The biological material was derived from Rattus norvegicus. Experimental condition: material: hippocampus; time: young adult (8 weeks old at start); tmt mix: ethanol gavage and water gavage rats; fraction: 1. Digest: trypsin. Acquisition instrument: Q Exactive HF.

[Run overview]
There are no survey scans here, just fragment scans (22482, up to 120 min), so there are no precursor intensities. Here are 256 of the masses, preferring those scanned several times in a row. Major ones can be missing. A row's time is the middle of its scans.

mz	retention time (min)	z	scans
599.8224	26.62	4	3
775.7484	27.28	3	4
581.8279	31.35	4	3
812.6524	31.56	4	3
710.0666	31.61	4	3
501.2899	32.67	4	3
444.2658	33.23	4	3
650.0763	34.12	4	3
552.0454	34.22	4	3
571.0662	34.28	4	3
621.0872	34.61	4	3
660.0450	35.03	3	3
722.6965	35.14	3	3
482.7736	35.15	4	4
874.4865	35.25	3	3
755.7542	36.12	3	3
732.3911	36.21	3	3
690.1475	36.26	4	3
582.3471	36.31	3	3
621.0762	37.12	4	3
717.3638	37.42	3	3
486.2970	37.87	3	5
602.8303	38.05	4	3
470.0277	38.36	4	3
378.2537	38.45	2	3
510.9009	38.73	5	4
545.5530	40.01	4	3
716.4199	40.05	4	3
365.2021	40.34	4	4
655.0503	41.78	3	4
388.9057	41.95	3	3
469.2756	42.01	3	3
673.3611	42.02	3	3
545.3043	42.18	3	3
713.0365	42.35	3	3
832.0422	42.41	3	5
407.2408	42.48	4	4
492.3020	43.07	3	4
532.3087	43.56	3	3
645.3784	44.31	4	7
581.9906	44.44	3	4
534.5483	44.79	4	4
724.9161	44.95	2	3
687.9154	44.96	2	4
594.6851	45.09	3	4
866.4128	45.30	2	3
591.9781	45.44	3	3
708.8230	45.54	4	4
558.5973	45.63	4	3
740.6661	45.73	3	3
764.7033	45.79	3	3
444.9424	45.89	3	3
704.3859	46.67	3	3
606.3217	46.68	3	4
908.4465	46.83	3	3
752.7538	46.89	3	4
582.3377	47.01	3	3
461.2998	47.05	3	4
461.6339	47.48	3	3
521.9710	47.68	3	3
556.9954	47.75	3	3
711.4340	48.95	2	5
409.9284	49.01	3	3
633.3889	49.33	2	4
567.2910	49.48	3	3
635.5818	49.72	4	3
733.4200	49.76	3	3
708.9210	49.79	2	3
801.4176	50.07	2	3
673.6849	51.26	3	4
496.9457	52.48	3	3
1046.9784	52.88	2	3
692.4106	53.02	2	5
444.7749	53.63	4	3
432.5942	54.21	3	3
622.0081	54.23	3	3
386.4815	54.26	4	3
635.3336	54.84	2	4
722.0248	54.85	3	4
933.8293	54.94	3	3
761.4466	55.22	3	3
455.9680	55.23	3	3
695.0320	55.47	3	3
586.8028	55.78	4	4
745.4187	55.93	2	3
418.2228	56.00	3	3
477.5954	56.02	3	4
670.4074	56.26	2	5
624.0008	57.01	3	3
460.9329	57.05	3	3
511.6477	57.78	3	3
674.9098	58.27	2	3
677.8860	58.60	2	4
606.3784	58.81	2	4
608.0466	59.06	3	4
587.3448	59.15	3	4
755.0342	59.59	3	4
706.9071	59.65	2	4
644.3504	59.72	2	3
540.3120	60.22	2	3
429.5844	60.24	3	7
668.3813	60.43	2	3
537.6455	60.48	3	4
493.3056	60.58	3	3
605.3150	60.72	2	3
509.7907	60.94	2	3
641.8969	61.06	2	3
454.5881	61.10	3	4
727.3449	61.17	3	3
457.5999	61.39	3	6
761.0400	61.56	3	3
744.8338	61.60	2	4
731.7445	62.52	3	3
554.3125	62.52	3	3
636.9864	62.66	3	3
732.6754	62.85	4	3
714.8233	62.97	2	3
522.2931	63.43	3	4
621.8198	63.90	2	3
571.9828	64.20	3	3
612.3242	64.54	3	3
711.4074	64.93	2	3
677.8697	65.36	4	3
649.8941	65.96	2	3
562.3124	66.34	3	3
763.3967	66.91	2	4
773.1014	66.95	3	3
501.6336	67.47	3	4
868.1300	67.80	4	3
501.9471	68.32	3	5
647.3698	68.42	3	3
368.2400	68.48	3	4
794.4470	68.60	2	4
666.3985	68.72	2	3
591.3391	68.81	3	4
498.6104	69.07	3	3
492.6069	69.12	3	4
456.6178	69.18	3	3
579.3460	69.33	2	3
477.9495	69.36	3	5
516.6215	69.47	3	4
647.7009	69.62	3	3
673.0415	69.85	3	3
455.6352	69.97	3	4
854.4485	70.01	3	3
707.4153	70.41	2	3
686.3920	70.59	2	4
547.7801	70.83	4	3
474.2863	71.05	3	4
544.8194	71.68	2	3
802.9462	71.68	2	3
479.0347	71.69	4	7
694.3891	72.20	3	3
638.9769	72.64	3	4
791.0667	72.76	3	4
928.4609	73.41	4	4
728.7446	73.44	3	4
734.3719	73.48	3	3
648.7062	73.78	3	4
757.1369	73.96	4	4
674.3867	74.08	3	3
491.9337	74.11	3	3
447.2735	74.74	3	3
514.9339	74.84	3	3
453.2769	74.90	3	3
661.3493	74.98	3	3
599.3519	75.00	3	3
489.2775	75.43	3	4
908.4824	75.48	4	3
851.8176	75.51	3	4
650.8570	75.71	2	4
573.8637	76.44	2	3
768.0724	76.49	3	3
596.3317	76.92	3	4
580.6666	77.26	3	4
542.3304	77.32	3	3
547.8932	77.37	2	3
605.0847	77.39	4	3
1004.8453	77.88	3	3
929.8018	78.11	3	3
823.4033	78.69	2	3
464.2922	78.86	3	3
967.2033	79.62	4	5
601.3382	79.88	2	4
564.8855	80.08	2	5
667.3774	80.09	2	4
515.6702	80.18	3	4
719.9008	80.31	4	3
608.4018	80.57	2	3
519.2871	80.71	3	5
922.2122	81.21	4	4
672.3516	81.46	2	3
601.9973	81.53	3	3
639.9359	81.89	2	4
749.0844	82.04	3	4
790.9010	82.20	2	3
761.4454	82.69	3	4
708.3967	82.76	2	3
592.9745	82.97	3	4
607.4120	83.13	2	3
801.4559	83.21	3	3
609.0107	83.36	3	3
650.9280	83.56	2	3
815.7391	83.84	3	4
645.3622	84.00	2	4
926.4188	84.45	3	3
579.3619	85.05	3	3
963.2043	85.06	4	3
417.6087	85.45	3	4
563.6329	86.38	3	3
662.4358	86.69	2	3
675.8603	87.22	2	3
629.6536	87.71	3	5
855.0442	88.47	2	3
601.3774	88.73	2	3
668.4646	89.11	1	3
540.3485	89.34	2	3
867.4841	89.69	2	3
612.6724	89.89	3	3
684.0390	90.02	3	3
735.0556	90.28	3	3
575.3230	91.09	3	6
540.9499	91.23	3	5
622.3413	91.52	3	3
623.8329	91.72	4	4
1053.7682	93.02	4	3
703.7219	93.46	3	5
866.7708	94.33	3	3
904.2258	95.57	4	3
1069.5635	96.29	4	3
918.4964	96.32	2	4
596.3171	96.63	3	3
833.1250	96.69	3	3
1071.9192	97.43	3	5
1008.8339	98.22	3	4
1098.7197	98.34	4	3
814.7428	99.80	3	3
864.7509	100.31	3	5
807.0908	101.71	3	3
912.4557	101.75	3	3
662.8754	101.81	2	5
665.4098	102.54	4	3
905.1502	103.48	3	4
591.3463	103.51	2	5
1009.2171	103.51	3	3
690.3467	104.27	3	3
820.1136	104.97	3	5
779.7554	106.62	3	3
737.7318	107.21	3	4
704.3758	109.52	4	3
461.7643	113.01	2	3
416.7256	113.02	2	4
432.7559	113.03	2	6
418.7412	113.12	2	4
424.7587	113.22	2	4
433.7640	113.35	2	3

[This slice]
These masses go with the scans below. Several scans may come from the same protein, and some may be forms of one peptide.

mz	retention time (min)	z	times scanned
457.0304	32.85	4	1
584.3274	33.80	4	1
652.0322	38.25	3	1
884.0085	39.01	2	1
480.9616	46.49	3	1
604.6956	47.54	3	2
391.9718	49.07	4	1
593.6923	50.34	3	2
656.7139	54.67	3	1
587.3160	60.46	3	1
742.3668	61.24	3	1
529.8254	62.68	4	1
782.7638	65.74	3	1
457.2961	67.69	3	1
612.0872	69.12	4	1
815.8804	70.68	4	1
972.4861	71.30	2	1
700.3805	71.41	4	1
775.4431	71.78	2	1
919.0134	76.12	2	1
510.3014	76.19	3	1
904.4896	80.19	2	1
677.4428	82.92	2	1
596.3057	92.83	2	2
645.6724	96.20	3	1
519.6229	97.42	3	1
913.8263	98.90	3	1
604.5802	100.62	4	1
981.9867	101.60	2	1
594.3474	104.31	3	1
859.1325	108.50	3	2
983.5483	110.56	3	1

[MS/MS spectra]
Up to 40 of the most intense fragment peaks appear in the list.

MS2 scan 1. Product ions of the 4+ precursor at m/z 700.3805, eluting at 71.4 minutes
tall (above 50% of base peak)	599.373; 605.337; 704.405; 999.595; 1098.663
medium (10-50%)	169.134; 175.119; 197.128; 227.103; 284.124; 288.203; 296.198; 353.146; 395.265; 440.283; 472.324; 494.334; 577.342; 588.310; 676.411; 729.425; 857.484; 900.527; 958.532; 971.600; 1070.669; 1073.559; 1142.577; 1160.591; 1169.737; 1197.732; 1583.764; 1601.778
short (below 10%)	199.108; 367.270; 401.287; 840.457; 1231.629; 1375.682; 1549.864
Top candidate: (+304.21)-YHVPVVVVPEGSASDTQEQAILR
Match confidence: high, 99%
Could also be: -
Source protein: Dolichyl-diphosphooligosaccharide--protein glycosyltransferase subunit 2 (Rpn2, P25235)
What each peak is:
169.13: internal VP-CO
175.12: y1+
197.13: internal VP
199.11: internal PE-CO
227.10: internal PE
284.12: internal PEG
288.20: y2+
296.20: internal VPV
395.27: internal VPVV
401.29: y3+
440.28: a1+
472.32: y4+
494.33: internal PVVVV
577.34: a2+
599.37: b8++
605.34: b2+
676.41: a3+
704.41: b3+
729.43: y6+
840.46: y7-NH3+
857.48: y7+
900.53: b5+
958.53: y8+
971.60: a6+
999.60: b6+
1070.67: a7+
1073.56: y9+
1098.66: b7+
1142.58: y10-H2O+
1160.59: y10+
1169.74: a8+
1197.73: b8+
1231.63: y11+
1375.68: y13+
1549.86: b12-H2O+
1583.76: y15-H2O+
1601.78: y15+

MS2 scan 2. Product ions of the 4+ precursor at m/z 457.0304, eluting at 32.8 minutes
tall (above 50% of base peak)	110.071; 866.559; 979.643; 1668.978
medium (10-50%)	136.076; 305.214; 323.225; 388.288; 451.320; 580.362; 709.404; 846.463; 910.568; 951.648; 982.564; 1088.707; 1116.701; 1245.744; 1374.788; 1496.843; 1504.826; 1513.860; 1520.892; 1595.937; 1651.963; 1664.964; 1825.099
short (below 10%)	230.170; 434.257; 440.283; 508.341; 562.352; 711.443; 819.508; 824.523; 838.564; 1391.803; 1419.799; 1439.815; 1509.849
Top candidate: (+304.21)-EK(+304.21)IHEEK(+304.21)
Match confidence: high, 99%
Could also be: -
Source protein: Optineurin (Optn, Q8R5M4)
What each peak is:
110.07: immonium H
305.21: tag ion
434.26: b1+
451.32: y1+
562.35: y2-H2O+
580.36: y2+
709.40: y3+
838.56: a2+
846.46: y4+
866.56: b2+
951.65: a3+
979.64: b3+
1088.71: a4+
1116.70: b4+
1245.74: b5+
1374.79: b6+
1825.10: parent+

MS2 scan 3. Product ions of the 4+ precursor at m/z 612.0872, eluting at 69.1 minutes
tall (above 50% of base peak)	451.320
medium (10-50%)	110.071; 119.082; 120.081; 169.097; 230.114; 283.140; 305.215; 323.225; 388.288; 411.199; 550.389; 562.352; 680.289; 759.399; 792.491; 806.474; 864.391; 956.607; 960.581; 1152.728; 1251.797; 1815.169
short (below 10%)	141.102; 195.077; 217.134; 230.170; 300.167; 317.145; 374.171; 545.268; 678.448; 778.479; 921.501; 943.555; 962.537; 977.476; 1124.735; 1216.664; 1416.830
Top candidate: TQSTFDPFEK(+304.21)PANQVK(+304.21)
Match confidence: high, 99%
Could also be: -
Source protein: Cyclin-dependent kinase 14 (Cdk14, A0A8I6A7V5)
What each peak is:
120.08: immonium F
230.11: b2+
283.14: internal PAN
305.22: tag ion
317.15: b3+
374.17: internal PFE
411.20: internal PANQ
451.32: y1+
550.39: y2+
678.45: y3+
680.29: b6+
792.49: y4+
806.47: internal PFEK(+304.21)
943.56: y6-NH3+
960.58: y6+

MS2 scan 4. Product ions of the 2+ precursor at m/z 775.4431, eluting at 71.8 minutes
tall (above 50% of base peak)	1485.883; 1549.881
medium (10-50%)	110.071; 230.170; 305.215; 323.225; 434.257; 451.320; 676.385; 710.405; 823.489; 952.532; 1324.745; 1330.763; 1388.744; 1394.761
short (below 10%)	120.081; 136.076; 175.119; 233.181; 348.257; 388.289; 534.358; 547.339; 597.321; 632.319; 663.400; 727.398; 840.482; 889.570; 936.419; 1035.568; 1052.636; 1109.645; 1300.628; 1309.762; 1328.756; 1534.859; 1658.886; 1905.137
Top candidate: (+304.21)-EYLLEM(+15.99)K(+304.21)
Match confidence: high, 99%
Could also be: -
Source protein: ATP-binding cassette, subfamily A (ABC1), member 8a (Abca8a, D3ZCF8)
What each peak is:
136.08: immonium Y
305.22: tag ion
434.26: b1+
451.32: y1+
534.36: y2-CH4SO+
597.32: b2+
663.40: y3-CH4SO+
710.41: b3+
727.40: y3+
823.49: b4+
840.48: y4+
889.57: y5-CH4SO+
952.53: b5+
1035.57: b6-CH4SO+
1052.64: y6-CH4SO+
1549.88: parent+

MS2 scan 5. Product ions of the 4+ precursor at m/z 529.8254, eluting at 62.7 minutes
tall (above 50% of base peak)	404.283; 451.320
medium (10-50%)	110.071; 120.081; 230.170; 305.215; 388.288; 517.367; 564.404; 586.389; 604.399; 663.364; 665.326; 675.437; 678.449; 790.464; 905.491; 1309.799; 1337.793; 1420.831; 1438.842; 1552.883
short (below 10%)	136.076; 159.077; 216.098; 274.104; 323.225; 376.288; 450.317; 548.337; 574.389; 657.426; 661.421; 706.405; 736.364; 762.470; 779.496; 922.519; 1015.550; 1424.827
Top candidate: (+304.21)-VLSADDK(+304.21)TNIK(+304.21)
Match confidence: high, 99%
Could also be: -
Source protein: Hemoglobin subunit alpha-1/2 (Hba1, P01946) (or a close relative)
What each peak is:
159.08: internal SA
216.10: internal TN
274.10: internal SAD
305.22: tag ion
376.29: a1+
404.28: b1+
451.32: y1+
517.37: b2+
548.34: internal DK(+304.21)
564.40: y2+
586.39: b3-H2O+
604.40: b3+
657.43: b4-H2O+
661.42: y3-NH3+
663.36: internal DDK(+304.21)
675.44: b4+
678.45: y3+
762.47: y4-NH3+
779.50: y4+
790.46: b5+
905.49: b6+
1309.80: y6-NH3+
1337.79: b7+
1420.83: b8-H2O+
1424.83: y7-NH3+
1438.84: b8+
1552.88: b9+

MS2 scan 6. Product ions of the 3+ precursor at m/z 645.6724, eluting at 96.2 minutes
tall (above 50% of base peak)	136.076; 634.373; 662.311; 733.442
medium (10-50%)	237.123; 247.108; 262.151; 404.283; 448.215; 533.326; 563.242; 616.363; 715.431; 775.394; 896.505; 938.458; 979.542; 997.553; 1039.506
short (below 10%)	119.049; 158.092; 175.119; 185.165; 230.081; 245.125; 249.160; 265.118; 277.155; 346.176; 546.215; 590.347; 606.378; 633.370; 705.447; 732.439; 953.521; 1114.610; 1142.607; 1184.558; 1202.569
Top candidate: (+304.21)-VETVYTYLVDGESR
Match confidence: high, 99%
Could also be: -
Source protein: cGMP-dependent 3',5'-cyclic phosphodiesterase (Pde2a, Q01062)
What each peak is:
136.08: immonium Y
158.09: y1-NH3+
175.12: y1+
237.12: internal YT-CO
245.13: y2-NH3+
247.11: internal YT-H2O
249.16: internal YL-CO
262.15: y2+
265.12: internal YT
277.16: internal YL
404.28: b1+
448.22: y4+
533.33: b2+
546.22: y5-NH3+
563.24: y5+
606.38: a3+
616.36: b3-H2O+
634.37: b3+
662.31: y6+
705.45: a4+
715.43: b4-H2O+
733.44: b4+
775.39: y7+
896.51: b5+
938.46: y8+
979.54: b6-H2O+
997.55: b6+
1039.51: y9+
1142.61: b7-H2O+
1184.56: y10-H2O+
1202.57: y10+

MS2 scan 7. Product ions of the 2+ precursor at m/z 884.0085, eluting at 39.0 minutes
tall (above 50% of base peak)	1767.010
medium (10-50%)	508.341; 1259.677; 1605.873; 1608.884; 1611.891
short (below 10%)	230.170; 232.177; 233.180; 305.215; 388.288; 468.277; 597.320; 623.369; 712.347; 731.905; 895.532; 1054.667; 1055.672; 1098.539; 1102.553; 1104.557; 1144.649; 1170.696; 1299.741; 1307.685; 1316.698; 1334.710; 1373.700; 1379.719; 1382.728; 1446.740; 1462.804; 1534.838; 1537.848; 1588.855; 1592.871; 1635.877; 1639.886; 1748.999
Top candidate: (+304.21)-YEDK(+304.21)DGK(+304.21)
Match confidence: high, 99%
Could also be: -
Source protein: Aflatoxin B1 aldehyde reductase member 2 (Akr7a2, Q8CG45)
What each peak is:
305.22: tag ion
468.28: b1+
508.34: y2+
597.32: b2+
623.37: y3+
712.35: b3+
1055.67: y4+
1144.65: b4+
1170.70: y5+
1259.68: b5+
1299.74: y6+
1316.70: b6+
1767.01: parent+

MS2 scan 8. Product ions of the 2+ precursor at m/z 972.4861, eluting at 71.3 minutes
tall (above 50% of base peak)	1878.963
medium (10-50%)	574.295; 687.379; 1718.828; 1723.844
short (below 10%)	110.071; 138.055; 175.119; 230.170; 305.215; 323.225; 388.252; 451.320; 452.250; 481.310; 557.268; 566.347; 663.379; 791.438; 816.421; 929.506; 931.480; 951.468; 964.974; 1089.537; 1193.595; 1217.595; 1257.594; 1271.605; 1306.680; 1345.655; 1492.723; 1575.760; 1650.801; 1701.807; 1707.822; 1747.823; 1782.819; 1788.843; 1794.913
Top candidate: (+304.21)-M(+15.99)FQQC(+57.02)LELPSQSR
Match confidence: high, 99%
Could also be: -
Source protein: Nck-associated protein 1 (Nckap1, P55161)
What each peak is:
175.12: y1+
305.22: tag ion
452.25: b1+
557.27: y5-NH3+
574.30: y5+
663.38: b3-CH4SO+
687.38: y6+
791.44: b4-CH4SO+
816.42: y7+
929.51: y8+
951.47: b5-CH4SO+
1089.54: y9+
1193.60: b7-CH4SO+
1217.60: y10+
1257.59: b7+
1306.68: b8-CH4SO+
1345.66: y11+
1492.72: y12+

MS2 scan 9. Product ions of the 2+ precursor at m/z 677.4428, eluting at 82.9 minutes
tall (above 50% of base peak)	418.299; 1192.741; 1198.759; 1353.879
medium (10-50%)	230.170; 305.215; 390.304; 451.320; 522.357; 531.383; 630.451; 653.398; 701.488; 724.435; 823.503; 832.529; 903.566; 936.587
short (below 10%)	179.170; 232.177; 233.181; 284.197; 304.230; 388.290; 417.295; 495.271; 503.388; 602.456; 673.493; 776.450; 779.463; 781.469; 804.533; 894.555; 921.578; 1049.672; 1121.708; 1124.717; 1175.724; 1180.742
Top candidate: (+304.21)-IIVAMAK(+304.21)
Match confidence: high, 99%
Could also be: -
Source protein: Enoyl-CoA hydratase, mitochondrial (Echs1, P14604)
What each peak is:
284.20: internal IVA
305.22: tag ion
390.30: a1+
418.30: b1+
451.32: y1+
503.39: a2+
522.36: y2+
531.38: b2+
602.46: a3+
630.45: b3+
653.40: y3+
673.49: a4+
701.49: b4+
724.44: y4+
804.53: a5+
823.50: y5+
832.53: b5+
903.57: b6+
936.59: y6+
1353.88: parent+

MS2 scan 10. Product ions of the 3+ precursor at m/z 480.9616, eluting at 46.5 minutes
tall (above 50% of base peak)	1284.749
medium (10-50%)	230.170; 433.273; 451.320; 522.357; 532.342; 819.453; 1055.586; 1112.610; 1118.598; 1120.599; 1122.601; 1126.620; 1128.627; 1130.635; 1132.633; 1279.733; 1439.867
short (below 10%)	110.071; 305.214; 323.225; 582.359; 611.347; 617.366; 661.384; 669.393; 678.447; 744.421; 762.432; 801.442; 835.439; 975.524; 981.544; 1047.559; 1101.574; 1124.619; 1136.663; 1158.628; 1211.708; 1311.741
Top candidate: (+304.21)-QVETGVAK(+304.21) as its M+1 isotope
Match confidence: high, 99%
Could also be: -
Source protein: receptor protein serine/threonine kinase (Bmpr2, F1LQC5)
What each peak is:
305.21: tag ion
433.27: b1+
451.32: y1+
522.36: y2+
532.34: b2+
661.38: b3+
678.45: y4+
744.42: b4-H2O+
762.43: b4+
801.44: b5-H2O+
819.45: b5+
1439.87: parent+

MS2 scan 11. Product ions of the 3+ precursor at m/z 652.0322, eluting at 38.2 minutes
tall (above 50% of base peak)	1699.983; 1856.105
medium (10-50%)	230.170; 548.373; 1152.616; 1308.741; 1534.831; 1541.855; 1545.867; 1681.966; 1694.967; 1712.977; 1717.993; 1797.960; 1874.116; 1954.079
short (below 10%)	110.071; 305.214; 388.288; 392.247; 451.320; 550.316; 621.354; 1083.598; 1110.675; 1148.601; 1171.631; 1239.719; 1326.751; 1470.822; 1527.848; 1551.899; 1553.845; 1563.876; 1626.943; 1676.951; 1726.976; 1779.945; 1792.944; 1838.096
Top candidate: (+304.21)-SSAAGK(+304.21)ES(+79.97)PK(+304.21)
Match confidence: high, 99%
Could also be: -
Source protein: Cyclin-dependent kinase 14 (Cdk14, A0A8I6A7V5)
What each peak is:
305.21: tag ion
392.25: b1+
451.32: y1+
548.37: y2+
550.32: b3+
621.35: b4+
1110.68: b6+
1239.72: b7+
1308.74: b8-H3PO4+
1954.08: parent+

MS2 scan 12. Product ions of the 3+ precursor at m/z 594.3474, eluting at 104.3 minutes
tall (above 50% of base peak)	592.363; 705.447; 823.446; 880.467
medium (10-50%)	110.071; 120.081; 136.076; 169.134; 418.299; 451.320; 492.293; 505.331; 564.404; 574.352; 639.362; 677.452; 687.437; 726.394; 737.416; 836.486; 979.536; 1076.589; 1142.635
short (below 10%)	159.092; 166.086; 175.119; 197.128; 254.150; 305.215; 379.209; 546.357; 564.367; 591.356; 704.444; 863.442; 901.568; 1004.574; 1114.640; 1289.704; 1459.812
Top candidate: (+304.21)-LSSLPVGPSFLGFR
Match confidence: high, 99%
Could also be: -
Source protein: Family with sequence similarity 120 member C (Fam120c, A0A8I6A052)
What each peak is:
120.08: immonium F
169.13: internal PV-CO
175.12: y1+
197.13: internal PV
254.15: internal PVG
305.22: tag ion
379.21: y3+
418.30: b1+
492.29: y4+
505.33: b2+
564.37: a3+
574.35: b3-H2O+
592.36: b3+
639.36: y5+
677.45: a4+
687.44: b4-H2O+
705.45: b4+
726.39: y6+
823.45: y7+
863.44: y8-NH3+
880.47: y8+
901.57: b6+
979.54: y9+
1076.59: y10+

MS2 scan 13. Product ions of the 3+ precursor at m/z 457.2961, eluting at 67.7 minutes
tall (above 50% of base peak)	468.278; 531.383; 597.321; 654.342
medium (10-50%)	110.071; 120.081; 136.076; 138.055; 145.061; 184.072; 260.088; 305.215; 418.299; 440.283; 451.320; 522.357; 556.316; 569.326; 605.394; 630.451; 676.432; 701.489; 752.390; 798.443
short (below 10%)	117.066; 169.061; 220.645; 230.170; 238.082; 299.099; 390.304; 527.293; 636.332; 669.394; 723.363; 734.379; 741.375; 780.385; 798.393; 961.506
Compared with scan 9, the neutral mass is about 16.00 Da heavier. The peaks in common include scan 9's b1+, b2+, b3+, b4+, y1+ and y2+. Moved by the same mass: that scan's y3+ to 669.39.
Top candidate: (+304.21)-IIVAM(+15.99)AK(+304.21)
Match confidence: high, 99%
Could also be: -
Source protein: Enoyl-CoA hydratase, mitochondrial (Echs1, P14604)
What each peak is:
305.22: tag ion
390.30: a1+
418.30: b1+
451.32: y1+
468.28: y6-NH3++
522.36: y2+
531.38: b2+
605.39: y3-CH4SO+
630.45: b3+
669.39: y3+
676.43: y4-CH4SO+
701.49: b4+

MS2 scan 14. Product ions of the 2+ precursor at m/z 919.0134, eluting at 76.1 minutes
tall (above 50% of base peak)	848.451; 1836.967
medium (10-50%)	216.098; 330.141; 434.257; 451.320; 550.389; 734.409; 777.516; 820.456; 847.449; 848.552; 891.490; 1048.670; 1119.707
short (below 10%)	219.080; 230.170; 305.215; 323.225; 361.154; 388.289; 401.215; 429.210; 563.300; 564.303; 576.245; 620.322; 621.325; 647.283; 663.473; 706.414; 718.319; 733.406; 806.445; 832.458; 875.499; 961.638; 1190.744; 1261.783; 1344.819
Top candidate: SQNVM(+15.99)AAASIANIVK(+304.21)
Match confidence: high, 99%
Could also be: -
Source protein: T-complex protein 1 subunit alpha (Tcp1, P28480)
What each peak is:
216.10: b2+
219.08: internal M(+15.99)A
305.22: tag ion
330.14: b3+
361.15: internal NVM(+15.99)
401.22: a4+
429.21: b4+
451.32: y1+
550.39: y2+
576.25: b5+
647.28: b6+
663.47: y3+
718.32: b7+
777.52: y4+
848.55: y5+
875.50: y14++
961.64: y6+
1048.67: y7+
1119.71: y8+
1190.74: y9+
1261.78: y10+
1344.82: y11-CH4SO+

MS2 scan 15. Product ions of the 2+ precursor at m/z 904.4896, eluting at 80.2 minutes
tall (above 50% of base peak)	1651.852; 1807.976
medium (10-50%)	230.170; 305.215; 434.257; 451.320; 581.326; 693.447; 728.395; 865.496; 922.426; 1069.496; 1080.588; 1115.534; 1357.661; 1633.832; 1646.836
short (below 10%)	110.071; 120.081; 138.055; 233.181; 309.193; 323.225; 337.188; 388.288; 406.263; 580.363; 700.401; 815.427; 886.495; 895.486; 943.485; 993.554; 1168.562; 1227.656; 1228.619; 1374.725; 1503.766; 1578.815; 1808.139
Top candidate: (+304.21)-EFFSQGDLEK(+304.21)
Match confidence: high, 99%
Could also be: -
Source protein: cGMP-dependent 3',5'-cyclic phosphodiesterase (Pde2a, Q01062)
What each peak is:
120.08: immonium F
305.22: tag ion
406.26: a1+
434.26: b1+
451.32: y1+
580.36: y2+
581.33: b2+
693.45: y3+
700.40: a3+
728.40: b3+
815.43: b4+
865.50: y5+
895.49: parent-H2O++
943.49: b5+
993.55: y6+
1080.59: y7+
1115.53: b7+
1227.66: y8+
1228.62: b8+
1357.66: b9+
1374.73: y9+
1807.98: parent+

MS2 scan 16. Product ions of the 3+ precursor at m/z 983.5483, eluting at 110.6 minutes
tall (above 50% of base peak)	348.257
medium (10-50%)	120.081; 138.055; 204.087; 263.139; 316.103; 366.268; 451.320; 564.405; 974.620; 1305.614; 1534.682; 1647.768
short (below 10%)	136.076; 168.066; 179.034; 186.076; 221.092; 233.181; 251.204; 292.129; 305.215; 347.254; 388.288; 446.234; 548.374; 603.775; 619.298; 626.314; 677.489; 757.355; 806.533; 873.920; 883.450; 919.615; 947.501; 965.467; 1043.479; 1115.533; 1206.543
Top candidate: (+304.21)-SEASGFC(+57.02)YVNDIVLAVLELLK(+304.21)
Match confidence: high, 99%
Could also be: -
Source protein: histone deacetylase (Hdac2, B1WBY8)
What each peak is:
120.08: immonium F
136.08: immonium Y
292.13: internal SGF
305.22: tag ion
451.32: y1+
564.41: y2+
677.49: y3+
806.53: y4+
883.45: b6+
919.62: y5+
1043.48: b7+
1206.54: b8+
1305.61: b9+
1534.68: b11+
1647.77: b12+

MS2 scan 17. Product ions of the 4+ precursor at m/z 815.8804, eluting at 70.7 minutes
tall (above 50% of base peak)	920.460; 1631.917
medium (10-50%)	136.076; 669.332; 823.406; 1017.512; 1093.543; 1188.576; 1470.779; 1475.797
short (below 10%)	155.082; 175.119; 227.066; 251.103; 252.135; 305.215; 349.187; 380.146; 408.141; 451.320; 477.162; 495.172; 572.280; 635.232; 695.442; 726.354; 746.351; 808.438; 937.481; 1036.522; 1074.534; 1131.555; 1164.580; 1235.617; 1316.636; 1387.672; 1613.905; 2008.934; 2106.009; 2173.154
Top candidate: (+42.01)-SDYSTGGPPPGPPPPAGGGGGAAGAGGGPPPGPPGAGDR
Match confidence: fairly high, 90%
Could also be: -
Source protein: Far upstream element-binding protein 2 (Khsrp, Q99PF5)
What each peak is:
136.08: immonium Y
155.08: internal GP
175.12: y1+
227.07: b2-H2O+
251.10: internal YS
252.14: internal GPP
349.19: internal GPPP
380.15: a3+
408.14: b3+
477.16: b4-H2O+
495.17: b4+
572.28: y6+
635.23: b6-H2O+
669.33: y7+
726.35: y8+
823.41: y9+
920.46: y10+
1017.51: y11+
1074.53: y12+
1131.56: y13+
1188.58: y14+
1316.64: y16+
1387.67: y17+
2106.01: y27+

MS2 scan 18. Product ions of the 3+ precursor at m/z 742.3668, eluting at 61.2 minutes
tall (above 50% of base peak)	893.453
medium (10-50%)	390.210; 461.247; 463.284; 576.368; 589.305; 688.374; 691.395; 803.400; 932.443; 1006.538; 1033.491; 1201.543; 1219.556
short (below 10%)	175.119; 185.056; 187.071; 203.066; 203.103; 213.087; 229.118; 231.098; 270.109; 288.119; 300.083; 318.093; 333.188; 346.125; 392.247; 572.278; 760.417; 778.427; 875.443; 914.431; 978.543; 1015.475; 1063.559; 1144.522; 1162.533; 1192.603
Top candidate: (+304.21)-SAIDSDIGETEDVQAGGTR
Match confidence: high, 99%
Could also be: -
Source protein: ATP-binding cassette, subfamily A (ABC1), member 8a (Abca8a, D3ZCF8)
What each peak is:
175.12: y1+
185.06: internal DS-H2O
187.07: internal GE
203.07: internal DS
203.10: internal ET-CO
213.09: internal ET-H2O
229.12: internal ID
231.10: internal ET
270.11: internal GET-H2O
288.12: internal GET
300.08: internal DSD-H2O
318.09: internal DSD
333.19: y3+
346.13: internal TED
390.21: y4+
392.25: b1+
461.25: y5+
463.28: b2+
572.28: y6-NH3+
576.37: b3+
589.31: y6+
688.37: y7+
691.40: b4+
760.42: b5-H2O+
778.43: b5+
803.40: y8+
875.44: b6-H2O+
893.45: b6+
914.43: y9-H2O+
932.44: y9+
978.54: a7+
1006.54: b7+
1015.48: y10-H2O+
1033.49: y10+
1063.56: b8+
1144.52: y11-H2O+
1162.53: y11+
1192.60: b9+
1201.54: y12-H2O+
1219.56: y12+

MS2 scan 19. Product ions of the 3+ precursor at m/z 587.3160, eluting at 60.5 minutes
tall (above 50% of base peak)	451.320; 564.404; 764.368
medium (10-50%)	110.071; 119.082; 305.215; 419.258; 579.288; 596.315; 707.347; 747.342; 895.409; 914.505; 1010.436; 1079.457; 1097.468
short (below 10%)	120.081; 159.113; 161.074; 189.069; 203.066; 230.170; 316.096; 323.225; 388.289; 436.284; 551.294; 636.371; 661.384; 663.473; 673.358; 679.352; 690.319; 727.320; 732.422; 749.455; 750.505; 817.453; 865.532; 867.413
Top candidate: (+304.21)-NC(+57.02)QGMDSVIK(+304.21)
Match confidence: high, 99%
Could also be: -
Source protein: Cyclin-dependent kinase 14 (Cdk14, A0A8I6A7V5)
What each peak is:
161.07: internal GM-CO
189.07: internal GM
203.07: internal DS
305.22: tag ion
419.26: b1+
451.32: y1+
551.29: a2+
564.40: y2+
579.29: b2+
663.47: y3+
679.35: a3+
690.32: b3-NH3+
707.35: b3+
747.34: b4-NH3+
750.51: y4+
764.37: b4+
865.53: y5+
867.41: a5+
895.41: b5+
1010.44: b6+
1079.46: b7-H2O+
1097.47: b7+

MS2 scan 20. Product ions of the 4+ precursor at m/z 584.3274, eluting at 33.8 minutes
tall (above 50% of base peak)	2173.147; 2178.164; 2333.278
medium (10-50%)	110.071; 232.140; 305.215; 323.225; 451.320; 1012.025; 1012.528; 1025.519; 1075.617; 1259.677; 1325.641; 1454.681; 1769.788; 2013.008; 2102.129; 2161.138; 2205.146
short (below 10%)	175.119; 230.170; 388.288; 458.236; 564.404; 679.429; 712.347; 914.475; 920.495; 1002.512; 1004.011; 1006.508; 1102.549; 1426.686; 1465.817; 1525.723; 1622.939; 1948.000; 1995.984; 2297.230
Relative to scan 7, the neutral mass is about 567.28 Da heavier. Recurring here: scan 7's b3+ and b5+. Shifted by that mass: scan 7's y2+ to 1075.62 (y7+ here), y4+ to 1622.94 (y9+ here).
Top candidate: (+304.21)-YEDK(+304.21)DGK(+304.21)QPEGR
Match confidence: fairly high, 90%
Could also be: -
Source protein: Aflatoxin B1 aldehyde reductase member 2 (Akr7a2, Q8CG45)
What each peak is:
175.12: y1+
232.14: y2+
305.22: tag ion
458.24: y4+
712.35: b3+
1075.62: y7+
1259.68: b5+
1622.94: y9+

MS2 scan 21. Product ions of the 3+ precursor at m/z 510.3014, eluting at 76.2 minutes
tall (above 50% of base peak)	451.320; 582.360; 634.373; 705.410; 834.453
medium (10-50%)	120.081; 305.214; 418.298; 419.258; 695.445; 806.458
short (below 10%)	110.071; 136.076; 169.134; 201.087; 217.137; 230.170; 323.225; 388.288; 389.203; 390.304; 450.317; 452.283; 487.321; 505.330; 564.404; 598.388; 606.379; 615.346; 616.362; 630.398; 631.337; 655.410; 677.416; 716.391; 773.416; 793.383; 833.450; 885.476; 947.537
Top candidate: (+304.21)-LSEAELMK(+304.21)
Match confidence: high, 99%
Could also be: -
Source protein: Optineurin (Optn, Q8R5M4)
What each peak is:
201.09: internal EA
305.21: tag ion
390.30: a1+
418.30: b1+
451.32: y1+
487.32: b2-H2O+
505.33: b2+
582.36: y2+
606.38: a3+
616.36: b3-H2O+
634.37: b3+
677.42: a4+
695.45: y3+
705.41: b4+
806.46: a5+
834.45: b5+
947.54: b6+

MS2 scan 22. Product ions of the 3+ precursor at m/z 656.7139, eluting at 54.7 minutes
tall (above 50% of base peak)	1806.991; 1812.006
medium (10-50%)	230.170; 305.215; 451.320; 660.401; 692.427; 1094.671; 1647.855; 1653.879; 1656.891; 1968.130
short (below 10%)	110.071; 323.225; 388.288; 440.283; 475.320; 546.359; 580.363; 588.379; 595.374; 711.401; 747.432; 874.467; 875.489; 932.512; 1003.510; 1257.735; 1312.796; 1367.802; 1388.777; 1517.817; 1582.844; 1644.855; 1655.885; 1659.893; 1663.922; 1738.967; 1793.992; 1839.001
Top candidate: (+304.21)-EK(+304.21)VEYMEK(+304.21)
Match confidence: fairly high, 90%
Could also be: -
Source protein: Merlin (Nf2, Q63648)
What each peak is:
305.22: tag ion
451.32: y1+
580.36: y2+
711.40: y3+
874.47: y4+
1003.51: y5+
1094.67: b4+
1257.74: b5+
1388.78: b6+
1517.82: b7+
1968.13: parent+

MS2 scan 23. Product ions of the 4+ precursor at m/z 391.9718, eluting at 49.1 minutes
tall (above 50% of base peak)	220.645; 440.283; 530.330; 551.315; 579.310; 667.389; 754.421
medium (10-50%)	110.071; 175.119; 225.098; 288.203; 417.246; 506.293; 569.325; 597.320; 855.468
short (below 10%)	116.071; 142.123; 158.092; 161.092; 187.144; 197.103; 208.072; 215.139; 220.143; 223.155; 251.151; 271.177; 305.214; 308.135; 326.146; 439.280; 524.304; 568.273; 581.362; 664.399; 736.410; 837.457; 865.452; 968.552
Top candidate: (+304.21)-EYLTSHLEIR
Match confidence: high, 99%
Could also be: -
Source protein: Nck-associated protein 1 (Nckap1, P55161)
What each peak is:
110.07: immonium H
158.09: y1-NH3+
175.12: y1+
187.14: internal LT-CO
197.10: internal SH-CO
215.14: internal LT
223.16: internal HL-CO
225.10: internal SH
251.15: internal HL
271.18: y2-NH3+
288.20: y2+
305.21: tag ion
308.14: internal TSH-H2O
326.15: internal TSH
417.25: y3+
530.33: y4+
569.33: a2+
579.31: b2-H2O+
597.32: b2+
667.39: y5+
736.41: y6-H2O+
754.42: y6+
837.46: y7-H2O+
855.47: y7+
968.55: y8+

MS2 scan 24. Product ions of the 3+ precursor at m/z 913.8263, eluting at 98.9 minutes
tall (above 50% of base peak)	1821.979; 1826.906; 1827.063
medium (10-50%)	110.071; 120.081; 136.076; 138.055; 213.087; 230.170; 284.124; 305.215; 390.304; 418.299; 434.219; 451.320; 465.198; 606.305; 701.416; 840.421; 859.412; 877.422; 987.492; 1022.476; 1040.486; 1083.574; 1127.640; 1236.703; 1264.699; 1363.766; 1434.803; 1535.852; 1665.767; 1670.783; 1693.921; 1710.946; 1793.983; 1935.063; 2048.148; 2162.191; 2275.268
Top candidate: (+304.21)-IPADQGIAGHVATTGQILNIPDAY
Match confidence: high, 99%
Could also be: -
Source protein: cGMP-dependent 3',5'-cyclic phosphodiesterase (Pde2a, Q01062)
What each peak is:
110.07: immonium H
136.08: immonium Y
213.09: internal PD
284.12: internal PAD
305.22: tag ion
390.30: a1+
418.30: b1+
465.20: y4+
701.42: b4+
1127.64: b9+
1236.70: a10+
1264.70: b10+
1363.77: b11+
1434.80: b12+
1535.85: b13+
1693.92: b15+
1793.98: a16+
1821.98: b16+
1935.06: b17+
2048.15: b18+
2162.19: b19+
2275.27: b20+

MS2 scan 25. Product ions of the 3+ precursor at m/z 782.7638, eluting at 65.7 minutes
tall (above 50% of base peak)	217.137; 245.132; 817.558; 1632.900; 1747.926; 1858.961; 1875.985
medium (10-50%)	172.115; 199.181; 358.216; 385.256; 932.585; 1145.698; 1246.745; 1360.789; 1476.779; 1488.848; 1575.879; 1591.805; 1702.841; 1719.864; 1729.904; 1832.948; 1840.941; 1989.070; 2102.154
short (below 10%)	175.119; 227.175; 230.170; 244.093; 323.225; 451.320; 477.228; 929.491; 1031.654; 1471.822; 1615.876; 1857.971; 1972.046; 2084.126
Top candidate: MILIQDGSQNTNVDK(+304.21)PLR
Match confidence: high, 99%
Could also be: -
Source protein: Far upstream element-binding protein 2 (Khsrp, Q99PF5)
What each peak is:
175.12: y1+
199.18: internal IL-CO
217.14: a2+
227.18: internal IL
244.09: internal QD
245.13: b2+
358.22: b3+
385.26: y3+
817.56: y4+
929.49: y14-H2O++
932.59: y5+
1031.65: y6+
1145.70: y7+
1246.75: y8+
1360.79: y9+
1471.82: y10-NH3+
1488.85: y10+
1575.88: y11+
1615.88: y12-NH3+
1632.90: y12+
1729.90: y13-H2O+
1747.93: y13+
1857.97: y14-H2O+
1858.96: y14-NH3+
1875.99: y14+
1972.05: y15-NH3+
1989.07: y15+
2084.13: y16-H2O+
2102.15: y16+

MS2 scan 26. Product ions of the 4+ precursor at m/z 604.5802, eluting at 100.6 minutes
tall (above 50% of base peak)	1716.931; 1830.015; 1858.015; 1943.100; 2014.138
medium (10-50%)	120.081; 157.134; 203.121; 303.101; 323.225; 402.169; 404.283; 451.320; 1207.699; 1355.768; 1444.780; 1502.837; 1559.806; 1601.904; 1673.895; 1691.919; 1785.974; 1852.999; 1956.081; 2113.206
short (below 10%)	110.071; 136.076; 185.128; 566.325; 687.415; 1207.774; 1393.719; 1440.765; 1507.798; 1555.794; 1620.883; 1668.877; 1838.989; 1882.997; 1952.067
Top candidate: no reliable match

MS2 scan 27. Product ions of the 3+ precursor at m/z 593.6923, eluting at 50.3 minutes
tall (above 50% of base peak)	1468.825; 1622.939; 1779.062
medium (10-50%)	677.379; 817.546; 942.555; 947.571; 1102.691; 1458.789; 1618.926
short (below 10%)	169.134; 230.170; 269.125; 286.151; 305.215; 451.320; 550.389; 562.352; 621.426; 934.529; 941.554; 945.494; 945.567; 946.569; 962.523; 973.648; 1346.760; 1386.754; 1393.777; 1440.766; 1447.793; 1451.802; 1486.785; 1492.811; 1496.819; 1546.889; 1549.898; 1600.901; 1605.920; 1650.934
Top candidate: (+304.21)-GSLDERPVAVK(+304.21)
Match confidence: high, 99%
Could also be: -
Source protein: receptor protein serine/threonine kinase (Bmpr2, F1LQC5)
What each peak is:
305.22: tag ion
451.32: y1+
550.39: y2+
562.35: b3+
621.43: y3+
677.38: b4+
817.55: y5+
934.53: a6+
945.49: b6-NH3+
962.52: b6+
973.65: y6+
1102.69: y7+
1779.06: parent+

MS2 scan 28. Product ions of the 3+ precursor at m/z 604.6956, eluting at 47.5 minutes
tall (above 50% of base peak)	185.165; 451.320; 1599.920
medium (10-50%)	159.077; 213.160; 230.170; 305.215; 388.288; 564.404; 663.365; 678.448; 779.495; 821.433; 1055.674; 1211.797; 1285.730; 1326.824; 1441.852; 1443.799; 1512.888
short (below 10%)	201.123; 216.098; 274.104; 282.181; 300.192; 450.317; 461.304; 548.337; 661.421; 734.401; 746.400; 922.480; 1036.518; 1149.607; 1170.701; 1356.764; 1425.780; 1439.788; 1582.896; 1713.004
Against scan 5, the neutral mass is about 304.21 Da lighter. The peaks in common include scan 5's y1+, y2+, y3+ and y4+. Shifted by that mass: scan 5's b2+ to 213.16, b3+ to 300.19.
Top candidate: VLSADDK(+304.21)TNIK(+304.21)
Match confidence: high, 99%
Could also be: -
Source protein: Hemoglobin subunit alpha-1/2 (Hba1, P01946) (or a close relative)
What each peak is:
159.08: internal SA
185.17: a2+
201.12: internal LS
213.16: b2+
216.10: internal TN
274.10: internal SAD
282.18: b3-H2O+
300.19: b3+
305.22: tag ion
451.32: y1+
548.34: internal DK(+304.21)
564.40: y2+
661.42: y3-NH3+
663.37: internal DDK(+304.21)
678.45: y3+
734.40: internal ADDK(+304.21)
779.50: y4+
1211.80: y5+
1326.82: y6+
1441.85: y7+
1512.89: y8+
1582.90: y9-NH3+
1599.92: y9+
1713.00: y10+

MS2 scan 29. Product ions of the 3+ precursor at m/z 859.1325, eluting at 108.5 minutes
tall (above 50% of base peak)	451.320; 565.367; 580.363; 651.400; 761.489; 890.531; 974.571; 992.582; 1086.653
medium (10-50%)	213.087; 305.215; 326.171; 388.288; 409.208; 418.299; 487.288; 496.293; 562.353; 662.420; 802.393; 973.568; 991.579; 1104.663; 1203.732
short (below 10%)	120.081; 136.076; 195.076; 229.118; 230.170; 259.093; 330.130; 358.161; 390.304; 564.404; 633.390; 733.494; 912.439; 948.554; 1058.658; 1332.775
Top candidate: (+304.21)-IFPVETLVEEAIQC(+47.98)AEK(+304.21)
Match confidence: fairly high, 90%
Could also be: -
Source protein: Enoyl-CoA hydratase, mitochondrial (Echs1, P14604)
What each peak is:
120.08: immonium F
229.12: internal VE
259.09: internal EE
305.22: tag ion
326.17: internal PVE
330.13: internal EEA
358.16: internal VEE
390.30: a1+
418.30: b1+
451.32: y1+
562.35: y2-H2O+
565.37: b2+
580.36: y2+
633.39: y3-H2O+
651.40: y3+
662.42: b3+
733.49: a4+
761.49: b4+
802.39: y4+
890.53: b5+
912.44: y5-H2O+
973.57: b6-H2O+
991.58: b6+
1086.65: b7-H2O+
1104.66: b7+
1203.73: b8+
1332.78: b9+

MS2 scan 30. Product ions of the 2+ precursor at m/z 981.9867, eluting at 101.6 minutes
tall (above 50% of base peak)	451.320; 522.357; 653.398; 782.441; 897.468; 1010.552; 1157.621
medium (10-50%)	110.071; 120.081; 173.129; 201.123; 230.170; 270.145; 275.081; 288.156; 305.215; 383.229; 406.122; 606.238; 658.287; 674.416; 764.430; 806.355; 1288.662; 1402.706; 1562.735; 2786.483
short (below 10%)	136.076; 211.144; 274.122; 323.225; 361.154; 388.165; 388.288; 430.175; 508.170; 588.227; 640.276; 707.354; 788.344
Top candidate: SLSLC(+57.02)NMFLDEMAK(+304.21)
Match confidence: high, 99%
Could also be: -
Source protein: Nck-associated protein 1 (Nckap1, P55161)
What each peak is:
120.08: immonium F
173.13: a2+
201.12: b2+
270.15: b3-H2O+
274.12: internal LC(+57.02)
275.08: internal C(+57.02)N
288.16: b3+
305.22: tag ion
361.15: internal SLC(+57.02)
383.23: b4-H2O+
388.17: internal LC(+57.02)N
406.12: internal C(+57.02)NM
451.32: y1+
522.36: y2+
653.40: y3+
658.29: b6-NH3+
764.43: y4-H2O+
782.44: y4+
788.34: b7-H2O+
806.36: b7+
897.47: y5+
1010.55: y6+
1157.62: y7+
1288.66: y8+
1402.71: y9+
1562.74: y10+

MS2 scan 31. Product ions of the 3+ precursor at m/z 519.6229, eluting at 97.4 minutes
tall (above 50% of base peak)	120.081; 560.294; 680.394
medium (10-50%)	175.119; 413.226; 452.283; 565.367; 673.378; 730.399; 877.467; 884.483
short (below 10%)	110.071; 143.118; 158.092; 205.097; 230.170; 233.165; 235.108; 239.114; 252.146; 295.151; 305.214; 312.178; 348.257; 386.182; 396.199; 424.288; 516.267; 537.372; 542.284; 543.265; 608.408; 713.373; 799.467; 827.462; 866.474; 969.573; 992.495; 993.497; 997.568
Top candidate: (+304.21)-FLDFGLFTHR
Match confidence: high, 99%
Could also be: -
Source protein: Monocarboxylate transporter 2 (Slc16a7, Q63344)
What each peak is:
110.07: immonium H
120.08: immonium F
158.09: y1-NH3+
175.12: y1+
205.10: internal FG
239.11: internal TH
295.15: y2-NH3+
305.21: tag ion
312.18: y2+
386.18: internal FTH
396.20: y3-NH3+
413.23: y3+
424.29: a1+
452.28: b1+
537.37: a2+
542.28: y4-H2O+
543.27: y4-NH3+
560.29: y4+
565.37: b2+
673.38: y5+
680.39: b3+
713.37: y6-NH3+
730.40: y6+
799.47: a4+
827.46: b4+
866.47: b5-H2O+
877.47: y7+
884.48: b5+
969.57: a6+
992.50: y8+
993.50: y8+ 13C
997.57: b6+

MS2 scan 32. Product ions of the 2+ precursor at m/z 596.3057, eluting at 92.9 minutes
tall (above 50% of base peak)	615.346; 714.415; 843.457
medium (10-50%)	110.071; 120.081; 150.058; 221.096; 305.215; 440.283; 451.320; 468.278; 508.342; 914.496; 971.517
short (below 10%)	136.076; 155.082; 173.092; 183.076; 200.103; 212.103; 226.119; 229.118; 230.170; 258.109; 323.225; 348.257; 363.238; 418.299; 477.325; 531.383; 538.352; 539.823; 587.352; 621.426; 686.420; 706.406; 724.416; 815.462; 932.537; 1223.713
Top candidate: (+304.21)-YFVEAGAM
Match confidence: high, 99%
Could also be: -
Source protein: T-complex protein 1 subunit alpha (Tcp1, P28480)
What each peak is:
120.08: immonium F
136.08: immonium Y
150.06: y1+
200.10: internal AGA
221.10: y2+
229.12: internal VE
258.11: internal EAG
305.22: tag ion
440.28: a1+
468.28: b1+
587.35: a2+
615.35: b2+
686.42: a3+
714.42: b3+
815.46: a4+
843.46: b4+
914.50: b5+
971.52: b6+

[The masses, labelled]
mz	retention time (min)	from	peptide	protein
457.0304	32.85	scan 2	(+304.21)-EK(+304.21)IHEEK(+304.21)	Optn
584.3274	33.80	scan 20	(+304.21)-YEDK(+304.21)DGK(+304.21)QPEGR	Akr7a2
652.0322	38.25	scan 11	(+304.21)-SSAAGK(+304.21)ES(+79.97)PK(+304.21)	Cdk14
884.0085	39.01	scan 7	(+304.21)-YEDK(+304.21)DGK(+304.21)	Akr7a2
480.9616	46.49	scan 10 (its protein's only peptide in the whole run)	(+304.21)-QVETGVAK(+304.21) as its M+1 isotope	Bmpr2 (rests on one peptide)
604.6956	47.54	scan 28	VLSADDK(+304.21)TNIK(+304.21)	Hba1 (or a close relative)
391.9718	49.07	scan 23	(+304.21)-EYLTSHLEIR	Nckap1
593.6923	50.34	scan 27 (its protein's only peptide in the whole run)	(+304.21)-GSLDERPVAVK(+304.21)	Bmpr2 (rests on one peptide)
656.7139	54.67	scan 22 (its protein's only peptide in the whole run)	(+304.21)-EK(+304.21)VEYMEK(+304.21)	Nf2 (rests on one peptide)
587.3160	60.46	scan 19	(+304.21)-NC(+57.02)QGMDSVIK(+304.21)	Cdk14
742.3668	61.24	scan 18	(+304.21)-SAIDSDIGETEDVQAGGTR	Abca8a
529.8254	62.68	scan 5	(+304.21)-VLSADDK(+304.21)TNIK(+304.21)	Hba1 (or a close relative)
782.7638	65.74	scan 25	MILIQDGSQNTNVDK(+304.21)PLR	Khsrp
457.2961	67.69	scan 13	(+304.21)-IIVAM(+15.99)AK(+304.21)	Echs1
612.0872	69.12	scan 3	TQSTFDPFEK(+304.21)PANQVK(+304.21)	Cdk14
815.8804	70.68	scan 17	(+42.01)-SDYSTGGPPPGPPPPAGGGGGAAGAGGGPPPGPPGAGDR	Khsrp
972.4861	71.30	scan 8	(+304.21)-M(+15.99)FQQC(+57.02)LELPSQSR	Nckap1
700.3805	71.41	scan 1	(+304.21)-YHVPVVVVPEGSASDTQEQAILR	Rpn2
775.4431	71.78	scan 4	(+304.21)-EYLLEM(+15.99)K(+304.21)	Abca8a
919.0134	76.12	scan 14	SQNVM(+15.99)AAASIANIVK(+304.21)	Tcp1
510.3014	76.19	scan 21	(+304.21)-LSEAELMK(+304.21)	Optn
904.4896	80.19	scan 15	(+304.21)-EFFSQGDLEK(+304.21)	Pde2a
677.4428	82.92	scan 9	(+304.21)-IIVAMAK(+304.21)	Echs1
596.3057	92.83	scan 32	(+304.21)-YFVEAGAM	Tcp1
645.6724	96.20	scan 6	(+304.21)-VETVYTYLVDGESR	Pde2a
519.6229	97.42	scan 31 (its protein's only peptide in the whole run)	(+304.21)-FLDFGLFTHR	Slc16a7 (rests on one peptide)
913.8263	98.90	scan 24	(+304.21)-IPADQGIAGHVATTGQILNIPDAY	Pde2a
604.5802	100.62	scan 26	no label	-
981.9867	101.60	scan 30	SLSLC(+57.02)NMFLDEMAK(+304.21)	Nckap1
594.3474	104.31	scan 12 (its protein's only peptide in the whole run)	(+304.21)-LSSLPVGPSFLGFR	Fam120c (rests on one peptide)
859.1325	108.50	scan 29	(+304.21)-IFPVETLVEEAIQC(+47.98)AEK(+304.21)	Echs1
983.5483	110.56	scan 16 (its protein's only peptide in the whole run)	(+304.21)-SEASGFC(+57.02)YVNDIVLAVLELLK(+304.21)	Hdac2 (rests on one peptide)

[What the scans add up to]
- Scans 2 and 21: 2 peptides of Optineurin (Optn, Q8R5M4). These scans cover residues 324-331 and 487-493 of its 585 residues.
- Scans 3, 11 and 19: 3 peptides of Cyclin-dependent kinase 14 (Cdk14, A0A8I6A7V5). These scans cover residues 59-68, 84-99 and 113-122 of its 477 residues.
- Scans 4 and 18: 2 peptides of ATP-binding cassette, subfamily A (ABC1), member 8a (Abca8a, D3ZCF8). These scans cover residues 798-816 and 1515-1521 of its 1624 residues.
- Scans 6, 15 and 24: 3 peptides of cGMP-dependent 3',5'-cyclic phosphodiesterase (Pde2a, Q01062). These scans cover residues 69-82, 447-470 and 817-826 of its 928 residues.
- Scans 7 and 20: 2 peptides of Aflatoxin B1 aldehyde reductase member 2 (Akr7a2, Q8CG45). These scans cover residues 247-258 of its 367 residues.
- Scans 8, 23 and 30: 3 peptides of Nck-associated protein 1 (Nckap1, P55161). These scans cover residues 552-564, 595-608 and 706-715 of its 1128 residues.
- Scans 9, 13 and 29: 2 peptides of Enoyl-CoA hydratase, mitochondrial (Echs1, P14604). These scans cover residues 212-228 and 235-241 of its 290 residues.
- Scans 10 and 27: 2 peptides of receptor protein serine/threonine kinase (Bmpr2, F1LQC5). These scans cover residues 234-244 and 797-804 of its 1052 residues.
- Scans 14 and 32: 2 peptides of T-complex protein 1 subunit alpha (Tcp1, P28480). These scans cover residues 19-33 and 299-306 of its 556 residues.
- Scans 17 and 25: 2 peptides of Far upstream element-binding protein 2 (Khsrp, Q99PF5). These scans cover residues 2-40 and 268-285 of its 721 residues.